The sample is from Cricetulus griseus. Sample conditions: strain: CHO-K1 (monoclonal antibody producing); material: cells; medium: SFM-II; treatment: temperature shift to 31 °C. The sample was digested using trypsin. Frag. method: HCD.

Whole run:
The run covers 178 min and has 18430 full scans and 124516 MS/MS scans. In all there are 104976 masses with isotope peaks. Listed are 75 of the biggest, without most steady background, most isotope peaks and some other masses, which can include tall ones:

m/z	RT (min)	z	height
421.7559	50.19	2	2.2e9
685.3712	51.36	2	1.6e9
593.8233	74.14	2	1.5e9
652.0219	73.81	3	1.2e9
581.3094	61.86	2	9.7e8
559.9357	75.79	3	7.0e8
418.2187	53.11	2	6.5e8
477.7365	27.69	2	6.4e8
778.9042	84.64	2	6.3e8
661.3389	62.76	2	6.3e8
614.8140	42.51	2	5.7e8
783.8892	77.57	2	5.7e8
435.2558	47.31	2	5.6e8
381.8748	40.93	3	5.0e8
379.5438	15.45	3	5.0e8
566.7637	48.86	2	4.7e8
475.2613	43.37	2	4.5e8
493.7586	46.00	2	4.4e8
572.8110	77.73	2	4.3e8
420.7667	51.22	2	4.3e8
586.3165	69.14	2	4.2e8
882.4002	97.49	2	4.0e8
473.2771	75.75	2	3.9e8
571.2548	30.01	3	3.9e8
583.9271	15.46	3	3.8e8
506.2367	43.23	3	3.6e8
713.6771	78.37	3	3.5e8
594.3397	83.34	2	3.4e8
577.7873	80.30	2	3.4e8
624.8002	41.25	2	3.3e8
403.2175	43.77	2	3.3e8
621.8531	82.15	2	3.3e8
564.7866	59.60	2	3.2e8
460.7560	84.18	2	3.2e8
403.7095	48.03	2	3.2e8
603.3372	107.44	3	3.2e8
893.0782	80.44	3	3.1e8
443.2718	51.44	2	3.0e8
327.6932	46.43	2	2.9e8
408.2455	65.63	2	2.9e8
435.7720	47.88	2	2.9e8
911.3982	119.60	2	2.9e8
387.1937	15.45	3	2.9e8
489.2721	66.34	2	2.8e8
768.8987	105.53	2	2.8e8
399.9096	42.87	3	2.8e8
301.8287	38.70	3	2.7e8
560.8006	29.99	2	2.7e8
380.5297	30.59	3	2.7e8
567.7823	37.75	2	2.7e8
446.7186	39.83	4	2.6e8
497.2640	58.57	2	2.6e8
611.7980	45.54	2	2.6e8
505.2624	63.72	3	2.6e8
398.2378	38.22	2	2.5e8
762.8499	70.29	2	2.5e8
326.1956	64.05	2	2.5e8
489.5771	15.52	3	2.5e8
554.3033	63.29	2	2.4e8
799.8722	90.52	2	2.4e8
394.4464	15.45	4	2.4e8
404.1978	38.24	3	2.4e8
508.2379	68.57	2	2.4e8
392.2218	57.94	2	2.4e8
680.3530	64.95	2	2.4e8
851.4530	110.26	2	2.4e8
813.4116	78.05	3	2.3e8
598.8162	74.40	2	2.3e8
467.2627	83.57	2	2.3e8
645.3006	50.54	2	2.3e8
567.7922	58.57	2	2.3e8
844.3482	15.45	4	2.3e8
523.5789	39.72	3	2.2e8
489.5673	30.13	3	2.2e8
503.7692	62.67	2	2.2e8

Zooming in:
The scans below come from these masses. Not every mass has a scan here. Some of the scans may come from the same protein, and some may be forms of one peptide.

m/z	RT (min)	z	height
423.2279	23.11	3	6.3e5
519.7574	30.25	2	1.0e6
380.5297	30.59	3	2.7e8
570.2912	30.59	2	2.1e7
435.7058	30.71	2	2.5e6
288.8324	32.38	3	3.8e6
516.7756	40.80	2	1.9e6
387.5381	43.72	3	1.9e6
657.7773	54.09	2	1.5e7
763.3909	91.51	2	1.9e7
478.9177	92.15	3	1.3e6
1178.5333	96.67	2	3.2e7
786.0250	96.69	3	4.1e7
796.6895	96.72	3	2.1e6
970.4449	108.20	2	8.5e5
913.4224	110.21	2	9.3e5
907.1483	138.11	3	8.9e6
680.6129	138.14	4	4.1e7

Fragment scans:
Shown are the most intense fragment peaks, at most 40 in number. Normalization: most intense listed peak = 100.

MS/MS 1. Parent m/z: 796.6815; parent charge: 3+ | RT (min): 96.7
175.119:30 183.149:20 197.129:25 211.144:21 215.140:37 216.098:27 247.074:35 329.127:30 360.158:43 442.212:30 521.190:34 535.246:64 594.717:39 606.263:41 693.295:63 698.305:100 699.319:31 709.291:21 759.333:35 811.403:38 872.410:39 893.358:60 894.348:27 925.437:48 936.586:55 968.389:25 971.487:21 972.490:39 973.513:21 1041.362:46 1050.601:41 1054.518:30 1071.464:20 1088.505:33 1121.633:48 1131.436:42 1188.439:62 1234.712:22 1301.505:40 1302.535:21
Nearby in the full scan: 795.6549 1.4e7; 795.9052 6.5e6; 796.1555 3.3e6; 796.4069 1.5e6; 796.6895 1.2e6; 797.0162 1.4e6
Explained peaks: y6 = 693.295; y7-H2O = 893.358; y9 = 1131.436; y5 = 606.263; b8 = 872.410; b2 = 215.140; b7 = 759.333; y1 = 175.119; internal PC[Carbamidomethyl]A = 329.127; internal PC[Carbamidomethyl]AL = 442.212; y7-NH3 = 894.348; y8 = 968.389; b2-H2O = 197.129; y12^2 = 709.291; b9 = 971.487
Candidates, best first:
  LTESPC[Carbamidomethyl]ALVASQYGW[Dioxidation]SGNMER 0.40
  anything else 0.60
Source protein: Endoplasmin (Hsp90b1, G3HQM6), if the peptide is right

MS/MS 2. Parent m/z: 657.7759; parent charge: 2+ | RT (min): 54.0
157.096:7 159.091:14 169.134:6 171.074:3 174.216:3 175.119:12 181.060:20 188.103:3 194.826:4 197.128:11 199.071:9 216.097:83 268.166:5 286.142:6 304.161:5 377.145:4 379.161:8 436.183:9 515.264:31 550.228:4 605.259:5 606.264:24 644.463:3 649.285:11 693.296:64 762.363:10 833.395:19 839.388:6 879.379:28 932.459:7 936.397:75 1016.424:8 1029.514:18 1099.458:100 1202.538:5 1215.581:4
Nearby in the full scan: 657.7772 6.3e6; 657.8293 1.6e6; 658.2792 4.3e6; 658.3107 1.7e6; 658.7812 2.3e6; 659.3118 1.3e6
Explained peaks: y9 = 1099.458; b2 = 216.097; y8 = 936.397; y6 = 693.296; y7 = 879.379; y5 = 606.264; Imm-W = 159.091; y1 = 175.119; b2-NH3 = 199.071; b4 = 436.183; b3 = 379.161; y10-H2O^2 = 605.259; y2 = 304.161; y9^2 = 550.228; a2 = 188.103
Candidates, best first:
  SQYGWSGNMER 0.99
Source protein: Endoplasmin (Hsp90b1, G3HQM6)

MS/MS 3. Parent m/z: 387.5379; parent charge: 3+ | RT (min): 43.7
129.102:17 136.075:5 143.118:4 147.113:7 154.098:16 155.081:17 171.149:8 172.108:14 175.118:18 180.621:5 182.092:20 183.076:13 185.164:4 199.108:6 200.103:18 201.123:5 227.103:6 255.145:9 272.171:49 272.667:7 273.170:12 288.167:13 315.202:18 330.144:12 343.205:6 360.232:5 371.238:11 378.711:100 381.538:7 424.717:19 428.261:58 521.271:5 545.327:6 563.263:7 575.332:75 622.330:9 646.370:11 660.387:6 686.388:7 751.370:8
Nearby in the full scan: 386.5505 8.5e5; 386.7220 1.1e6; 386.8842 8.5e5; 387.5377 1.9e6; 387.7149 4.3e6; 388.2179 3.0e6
Explained peaks: b2-H2O = 182.092; y7^2 = 424.717; y1 = 175.118; b2 = 200.103; a2 = 172.108; b2-NH3 = 183.076; y5 = 622.330; y6 = 751.370; prec-H2O^3 = 381.538; y3-NH3 = 343.205; y3 = 360.232; y3^2 = 180.621; b5-H2O = 521.271
Candidates, best first:
  QALPEFDGKR 0.99
Source protein: Endoplasmin (Hsp90b1, G3HQM6)

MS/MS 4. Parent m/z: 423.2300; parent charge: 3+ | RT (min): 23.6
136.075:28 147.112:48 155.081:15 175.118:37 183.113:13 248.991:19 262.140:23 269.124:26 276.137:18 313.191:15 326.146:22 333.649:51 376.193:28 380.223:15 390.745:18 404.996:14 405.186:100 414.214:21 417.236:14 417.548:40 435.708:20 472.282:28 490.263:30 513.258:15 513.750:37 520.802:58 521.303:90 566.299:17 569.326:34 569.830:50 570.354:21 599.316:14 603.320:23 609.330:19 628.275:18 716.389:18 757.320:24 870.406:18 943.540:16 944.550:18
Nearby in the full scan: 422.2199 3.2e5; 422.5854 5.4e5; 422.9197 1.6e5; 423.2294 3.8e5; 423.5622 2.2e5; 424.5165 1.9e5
Explained peaks: prec-NH3^3 = 417.548; y1 = 175.118; y9^2 = 513.750; b9^2 = 490.263; y3 = 376.193; y6 = 757.320; y7^2 = 435.708; y7 = 870.406; y5 = 628.275; y4 = 513.258
Candidates, best first:
  KLGVIEDHSNR 0.99
Source protein: Endoplasmin (Hsp90b1, G3HQM6)

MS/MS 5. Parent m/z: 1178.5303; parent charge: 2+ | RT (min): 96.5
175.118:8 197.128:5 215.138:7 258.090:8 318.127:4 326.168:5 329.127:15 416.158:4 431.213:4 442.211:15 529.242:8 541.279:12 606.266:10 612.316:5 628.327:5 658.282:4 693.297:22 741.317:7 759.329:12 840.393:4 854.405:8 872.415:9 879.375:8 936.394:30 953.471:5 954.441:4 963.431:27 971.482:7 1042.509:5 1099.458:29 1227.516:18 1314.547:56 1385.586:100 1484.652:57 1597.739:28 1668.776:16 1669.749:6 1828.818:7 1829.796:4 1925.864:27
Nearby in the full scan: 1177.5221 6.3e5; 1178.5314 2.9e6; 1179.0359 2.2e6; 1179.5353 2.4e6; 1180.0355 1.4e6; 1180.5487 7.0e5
Against scan 2, this peptide measures about 1041.51 Da heavier. The peaks in common include that scan's y1, y5, y6, y7, y8 and y9.
Explained peaks: y12 = 1385.586; y13 = 1484.652; y11 = 1314.547; y8 = 936.394; y9 = 1099.458; y14 = 1597.739; y17 = 1925.864; y17^2 = 963.431; y6 = 693.297; y10 = 1227.516; y15 = 1668.776; internal PC[Carbamidomethyl]A = 329.127; internal PC[Carbamidomethyl]AL = 442.211; b7 = 759.329; internal PC[Carbamidomethyl]ALV = 541.279; y5 = 606.266; b8 = 872.415; internal PC[Carbamidomethyl] = 258.090; y1 = 175.118; b8-H2O = 854.405; y7 = 879.375; b9 = 971.482; b7-H2O = 741.317; b2 = 215.138; y16 = 1828.818; b9-H2O = 953.471; internal PC[Carbamidomethyl]ALVA = 612.316; b3-H2O = 326.168; b2-H2O = 197.128; b4 = 431.213; internal TES = 318.127; internal SPC[Carbamidomethyl]A = 416.158
Candidates, best first:
  LTESPC[Carbamidomethyl]ALVASQYGWSGNMER 0.99
Source protein: Endoplasmin (Hsp90b1, G3HQM6)

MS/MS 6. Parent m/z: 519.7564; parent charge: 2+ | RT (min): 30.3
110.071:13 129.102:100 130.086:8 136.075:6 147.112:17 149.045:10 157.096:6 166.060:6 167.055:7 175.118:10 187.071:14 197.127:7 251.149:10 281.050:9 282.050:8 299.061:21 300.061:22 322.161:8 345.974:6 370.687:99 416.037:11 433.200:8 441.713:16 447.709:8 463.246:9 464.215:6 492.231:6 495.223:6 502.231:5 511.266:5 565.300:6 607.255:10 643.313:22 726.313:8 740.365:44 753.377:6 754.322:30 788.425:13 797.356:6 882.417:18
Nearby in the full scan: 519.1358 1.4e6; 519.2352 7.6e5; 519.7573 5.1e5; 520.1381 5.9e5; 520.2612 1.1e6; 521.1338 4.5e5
Explained peaks: a2 = 129.102; y6 = 754.322; y7 = 882.417; y1 = 147.112; y7^2 = 441.713; y5 = 607.255; y1-NH3 = 130.086; y7-NH3^2 = 433.200; y4 = 492.231; b2 = 157.096
Candidates, best first:
  GVKFDESEK 0.99
Source protein: Endoplasmin (Hsp90b1, G3HQM6)

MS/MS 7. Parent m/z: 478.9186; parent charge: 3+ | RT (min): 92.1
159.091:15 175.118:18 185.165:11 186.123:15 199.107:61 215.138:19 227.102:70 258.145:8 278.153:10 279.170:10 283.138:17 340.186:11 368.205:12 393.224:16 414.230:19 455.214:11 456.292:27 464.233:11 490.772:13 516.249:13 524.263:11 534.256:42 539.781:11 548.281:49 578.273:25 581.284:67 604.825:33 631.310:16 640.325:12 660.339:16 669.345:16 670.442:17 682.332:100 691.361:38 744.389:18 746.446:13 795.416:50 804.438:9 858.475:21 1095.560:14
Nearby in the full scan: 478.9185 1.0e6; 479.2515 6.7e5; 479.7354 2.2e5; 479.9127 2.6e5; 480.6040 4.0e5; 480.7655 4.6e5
Explained peaks: b4 = 534.256; y5 = 691.361; y4 = 578.273; b6 = 744.389; b5 = 631.310; Imm-W = 159.091; b4-H2O = 516.249; internal EPL = 340.186; y3 = 464.233; y2 = 278.153; y6 = 804.438; b2 = 258.145
Candidates, best first:
  KEFEPLLNWMK 0.99
Source protein: Endoplasmin (Hsp90b1, G3HQM6)

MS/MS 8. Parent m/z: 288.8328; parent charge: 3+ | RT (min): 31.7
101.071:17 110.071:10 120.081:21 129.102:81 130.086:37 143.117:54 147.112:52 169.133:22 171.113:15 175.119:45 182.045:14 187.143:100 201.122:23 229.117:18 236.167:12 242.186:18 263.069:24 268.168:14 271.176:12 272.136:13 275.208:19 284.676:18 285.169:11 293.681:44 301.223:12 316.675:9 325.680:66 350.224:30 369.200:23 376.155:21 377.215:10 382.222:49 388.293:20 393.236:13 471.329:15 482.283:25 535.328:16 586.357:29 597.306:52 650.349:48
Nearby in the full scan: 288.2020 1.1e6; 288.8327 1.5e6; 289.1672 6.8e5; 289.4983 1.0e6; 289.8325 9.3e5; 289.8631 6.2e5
Explained peaks: a2 = 187.143; y1-H2O = 129.102; y5^2 = 325.680; y1 = 147.112; y6^2 = 382.222; y5 = 650.349; y5-CH4SO^2 = 293.681; y1-NH3 = 130.086; y6-CH4SO^2 = 350.224; y5-CH4SO = 586.357; internal LDM[Oxidation] = 376.155; y3 = 388.293; y2 = 275.208; y4 = 535.328; y4-CH4SO = 471.329; y4^2 = 268.168; y4-CH4SO^2 = 236.167; y5-H2O^2 = 316.675
Candidates, best first:
  TLDM[Oxidation]IKK 0.99
Source protein: Endoplasmin (Hsp90b1, G3HQM6)

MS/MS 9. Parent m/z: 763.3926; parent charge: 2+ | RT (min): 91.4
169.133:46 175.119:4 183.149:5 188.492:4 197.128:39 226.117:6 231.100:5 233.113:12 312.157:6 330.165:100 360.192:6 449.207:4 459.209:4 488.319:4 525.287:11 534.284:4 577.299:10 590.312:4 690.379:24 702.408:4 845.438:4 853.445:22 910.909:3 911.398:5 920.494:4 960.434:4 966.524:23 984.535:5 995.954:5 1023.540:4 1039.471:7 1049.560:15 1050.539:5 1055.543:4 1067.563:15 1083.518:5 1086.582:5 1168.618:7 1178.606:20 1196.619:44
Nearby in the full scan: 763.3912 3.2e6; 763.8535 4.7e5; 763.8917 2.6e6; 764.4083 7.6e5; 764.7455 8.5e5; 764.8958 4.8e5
Explained peaks: y3 = 330.165; internal PV-CO = 169.133; b10 = 1196.619; internal PV = 197.128; b6 = 690.379; b8 = 966.524; b7 = 853.445; b10-H2O = 1178.606; b9-H2O = 1049.560; b9 = 1067.563; y2 = 233.113; b9-H2O^2 = 525.287; b5 = 577.299; a10 = 1168.618; y3-H2O = 312.157; b9-NH3 = 1050.539; y4 = 459.209; b9^2 = 534.284
Candidates, best first:
  KGYEVIYLTEPVD 0.99
Source protein: Endoplasmin (Hsp90b1, G3HQM6)

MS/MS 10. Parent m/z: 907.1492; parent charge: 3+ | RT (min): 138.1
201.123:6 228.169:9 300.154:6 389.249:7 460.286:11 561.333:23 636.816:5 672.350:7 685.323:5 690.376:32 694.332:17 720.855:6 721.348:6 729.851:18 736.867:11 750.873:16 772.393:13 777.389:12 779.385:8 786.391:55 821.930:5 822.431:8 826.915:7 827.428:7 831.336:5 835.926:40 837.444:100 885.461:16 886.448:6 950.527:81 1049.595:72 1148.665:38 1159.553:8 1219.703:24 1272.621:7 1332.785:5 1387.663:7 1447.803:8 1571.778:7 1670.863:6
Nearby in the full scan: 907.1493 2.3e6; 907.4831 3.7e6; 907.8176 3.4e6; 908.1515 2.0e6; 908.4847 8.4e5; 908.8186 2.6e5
Explained peaks: y7 = 837.444; y8 = 950.527; y9 = 1049.595; b14^2 = 786.391; b15^2 = 835.926; y10 = 1148.665; y6 = 690.376; y11 = 1219.703; y5 = 561.333; b12^2 = 694.332; b13^2 = 750.873; b16^2 = 885.461; b14-H2O^2 = 777.389; y4 = 460.286; b2 = 228.169; b10 = 1159.553; y13 = 1447.803; b11 = 1272.621; b12 = 1387.663; y3 = 389.249; b15-H2O^2 = 826.915; b14 = 1571.778; internal DLA = 300.154; internal TV = 201.123; y12 = 1332.785; b7 = 831.336; b12-H2O^2 = 685.323; b11^2 = 636.816
Candidates, best first:
  VKEDEDDKTVLDLAVVLFETATLR 0.99
Source protein: Endoplasmin (Hsp90b1, G3HQM6)

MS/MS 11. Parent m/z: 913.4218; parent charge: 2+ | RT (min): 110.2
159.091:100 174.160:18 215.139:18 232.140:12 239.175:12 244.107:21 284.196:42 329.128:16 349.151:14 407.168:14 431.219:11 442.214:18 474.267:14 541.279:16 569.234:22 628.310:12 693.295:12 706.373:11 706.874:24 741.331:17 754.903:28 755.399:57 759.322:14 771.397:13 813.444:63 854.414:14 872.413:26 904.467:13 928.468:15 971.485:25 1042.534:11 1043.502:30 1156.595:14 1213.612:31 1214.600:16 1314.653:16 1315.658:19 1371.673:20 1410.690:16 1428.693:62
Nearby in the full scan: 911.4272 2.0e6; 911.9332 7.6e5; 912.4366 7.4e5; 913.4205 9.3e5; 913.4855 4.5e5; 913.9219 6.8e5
Compared with scan 5, the neutral mass is about 530.22 Da lighter. The peaks in common include scan 5's b2, b4, b7, b8 and b9. Shifted by that mass: that scan's y7 to 349.151 (y3 here), y9 to 569.234 (y5 here).
Explained peaks: Imm-W = 159.091; internal ALV = 284.196; b8 = 872.413; b9 = 971.485; y5 = 569.234; internal PC[Carbamidomethyl]AL = 442.214; b2 = 215.139; b7-H2O = 741.331; internal PC[Carbamidomethyl]ALV = 541.279; internal PC[Carbamidomethyl]A = 329.128; b7 = 759.322; y3 = 349.151; b8-H2O = 854.414; internal YGW = 407.168; b10 = 1042.534; b4 = 431.219
Candidates, best first:
  LTESPC[Carbamidomethyl]ALVASQYGWSG 0.99
Source protein: Endoplasmin (Hsp90b1, G3HQM6)

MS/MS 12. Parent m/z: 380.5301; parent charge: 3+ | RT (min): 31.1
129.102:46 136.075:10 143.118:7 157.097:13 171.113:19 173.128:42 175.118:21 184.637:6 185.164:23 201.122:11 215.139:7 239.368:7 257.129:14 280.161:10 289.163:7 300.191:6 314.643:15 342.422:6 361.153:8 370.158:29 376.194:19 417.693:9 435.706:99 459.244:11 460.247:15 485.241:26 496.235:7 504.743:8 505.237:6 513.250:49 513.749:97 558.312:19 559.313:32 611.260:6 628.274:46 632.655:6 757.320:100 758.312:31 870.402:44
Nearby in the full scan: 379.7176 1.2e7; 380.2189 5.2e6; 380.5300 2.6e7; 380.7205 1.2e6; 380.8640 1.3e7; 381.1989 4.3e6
Compared with scan 4, the neutral mass is about 128.10 Da lighter. Shared peaks include that scan's y1, y3, y4, y5, y6, y7, y7^2 and y9^2.
Explained peaks: y6 = 757.320; y7^2 = 435.706; y9^2 = 513.749; y4 = 513.250; y5 = 628.274; internal GV-CO = 129.102; y7 = 870.402; y6-H2O^2 = 370.158; y8^2 = 485.241; y1 = 175.118; y3 = 376.194; b2 = 171.113; y5^2 = 314.643; y4^2 = 257.129; internal GV = 157.097; y9-H2O^2 = 504.743; a2 = 143.118; y2 = 289.163; y9-NH3^2 = 505.237; y5-NH3 = 611.260
Candidates, best first:
  LGVIEDHSNR 0.99
Source protein: Endoplasmin (Hsp90b1, G3HQM6)

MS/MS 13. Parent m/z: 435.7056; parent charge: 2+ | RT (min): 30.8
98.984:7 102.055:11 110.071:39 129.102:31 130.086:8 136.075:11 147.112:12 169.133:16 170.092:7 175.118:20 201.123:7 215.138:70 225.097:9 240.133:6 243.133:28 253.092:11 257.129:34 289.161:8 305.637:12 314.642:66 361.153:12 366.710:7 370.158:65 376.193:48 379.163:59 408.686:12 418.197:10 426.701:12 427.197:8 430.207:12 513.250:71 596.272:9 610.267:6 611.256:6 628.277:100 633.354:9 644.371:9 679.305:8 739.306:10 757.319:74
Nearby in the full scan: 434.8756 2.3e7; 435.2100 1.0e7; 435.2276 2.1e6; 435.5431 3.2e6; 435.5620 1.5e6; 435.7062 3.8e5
Relative to scan 12, this peptide measures about 269.17 Da lighter. The peaks in common include scan 12's y1, y2, y3, y4, y4^2, y5, y5^2 and y6. Shifted by that mass, divided by the ion's charge: that scan's y9^2 to 379.163 (y6^2 here).
Explained peaks: y5 = 628.277; y6 = 757.319; y4 = 513.250; a2 = 215.138; y5^2 = 314.642; y6-H2O^2 = 370.158; y6^2 = 379.163; y3 = 376.193; Imm-H = 110.071; y4^2 = 257.129; b2 = 243.133; y1 = 175.118; prec-H2O^2 = 426.701; y5-H2O^2 = 305.637; Imm-E = 102.055; internal DH = 253.092; y6-H2O = 739.306; internal HS = 225.097; y2 = 289.161; y5-H2O = 610.267; y5-NH3 = 611.256
Candidates, best first:
  IEDHSNR 0.99
Source protein: Endoplasmin (Hsp90b1, G3HQM6)

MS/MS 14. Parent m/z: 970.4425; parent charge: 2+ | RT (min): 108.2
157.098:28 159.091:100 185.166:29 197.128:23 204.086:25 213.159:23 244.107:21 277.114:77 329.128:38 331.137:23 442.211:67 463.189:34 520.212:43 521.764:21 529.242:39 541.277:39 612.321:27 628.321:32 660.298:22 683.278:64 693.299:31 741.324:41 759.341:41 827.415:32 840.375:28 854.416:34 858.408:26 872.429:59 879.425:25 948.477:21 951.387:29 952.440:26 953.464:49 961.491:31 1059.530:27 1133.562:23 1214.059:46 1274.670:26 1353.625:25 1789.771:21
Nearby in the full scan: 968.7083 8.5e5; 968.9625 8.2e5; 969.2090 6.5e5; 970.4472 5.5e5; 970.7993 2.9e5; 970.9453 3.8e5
Against scan 11, this peptide measures about 114.04 Da heavier. Recurring here: that scan's b8. Shifted by that mass: that scan's y3 to 463.189 (y4 here), y5 to 683.278 (y6 here).
Explained peaks: Imm-W = 159.091; y3 = 277.114; internal PC[Carbamidomethyl]AL = 442.211; y6 = 683.278; b8 = 872.429; b9-H2O = 953.464; y5 = 520.212; b7 = 759.341; b7-H2O = 741.324; internal PC[Carbamidomethyl]ALV = 541.277; internal PC[Carbamidomethyl]A = 329.128; b8-H2O = 854.416; y4 = 463.189; y9-H2O = 951.387; internal LV-CO = 185.166; internal PC[Carbamidomethyl]ALVA = 612.321; internal GWS = 331.137; internal LV = 213.159; b2-H2O = 197.128; internal GW = 244.107
Candidates, best first:
  LTESPC[Carbamidomethyl]ALVASQYGWSGN 0.90
Source protein: Endoplasmin (Hsp90b1, G3HQM6)

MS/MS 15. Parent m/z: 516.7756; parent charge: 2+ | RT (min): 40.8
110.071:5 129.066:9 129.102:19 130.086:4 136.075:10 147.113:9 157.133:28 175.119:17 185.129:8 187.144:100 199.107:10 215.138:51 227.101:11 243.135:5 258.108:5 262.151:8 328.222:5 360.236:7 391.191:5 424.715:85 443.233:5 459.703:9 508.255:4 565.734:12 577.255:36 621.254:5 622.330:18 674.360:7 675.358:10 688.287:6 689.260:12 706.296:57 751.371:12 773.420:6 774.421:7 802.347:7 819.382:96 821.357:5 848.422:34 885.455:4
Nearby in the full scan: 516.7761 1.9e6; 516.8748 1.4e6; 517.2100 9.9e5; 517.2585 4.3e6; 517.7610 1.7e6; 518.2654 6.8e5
Against scan 3, the neutral mass is about 128.06 Da lighter. Shared peaks include that scan's y1, y3, y5, y6 and y7^2.
Explained peaks: y7^2 = 424.715; y7 = 848.422; a2 = 157.133; y5 = 622.330; y1 = 175.119; y6 = 751.371; b2 = 185.129; y3 = 360.236
Candidates, best first:
  ALPEFDGKR 0.99
Source protein: Endoplasmin (Hsp90b1, G3HQM6)

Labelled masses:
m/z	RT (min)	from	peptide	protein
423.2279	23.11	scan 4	KLGVIEDHSNR	Hsp90b1
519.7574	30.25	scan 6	GVKFDESEK	Hsp90b1
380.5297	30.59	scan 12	LGVIEDHSNR	Hsp90b1
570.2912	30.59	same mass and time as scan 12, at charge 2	LGVIEDHSNR	Hsp90b1
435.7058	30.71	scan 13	IEDHSNR	Hsp90b1
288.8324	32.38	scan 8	TLDM[Oxidation]IKK	Hsp90b1
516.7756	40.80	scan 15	ALPEFDGKR	Hsp90b1
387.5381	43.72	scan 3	QALPEFDGKR	Hsp90b1
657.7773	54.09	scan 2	SQYGWSGNMER	Hsp90b1
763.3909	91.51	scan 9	KGYEVIYLTEPVD	Hsp90b1
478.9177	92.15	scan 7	KEFEPLLNWMK	Hsp90b1
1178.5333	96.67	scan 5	LTESPC[Carbamidomethyl]ALVASQYGWSGNMER	Hsp90b1
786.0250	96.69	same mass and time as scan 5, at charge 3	LTESPC[Carbamidomethyl]ALVASQYGWSGNMER	Hsp90b1
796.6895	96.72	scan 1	LTESPC[Carbamidomethyl]ALVASQYGW[Dioxidation]SGNMER (only a guess)	Hsp90b1, if the peptide is right
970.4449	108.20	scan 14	LTESPC[Carbamidomethyl]ALVASQYGWSGN	Hsp90b1
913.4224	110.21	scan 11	LTESPC[Carbamidomethyl]ALVASQYGWSG	Hsp90b1
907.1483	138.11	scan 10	VKEDEDDKTVLDLAVVLFETATLR	Hsp90b1
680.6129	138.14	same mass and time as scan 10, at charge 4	VKEDEDDKTVLDLAVVLFETATLR	Hsp90b1

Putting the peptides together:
- Scans 2, 3, 4, 5, 6, 7, 8, 9, 10, 11, 12, 13, 14 and 15: 14 peptides of Endoplasmin (Hsp90b1, G3HQM6). These scans cover residues 468-474, 493-503, 561-573, 578-587, 595-603, 613-623, 640-660 and 701-724 of its 803 residues. Scan 1 may belong here too.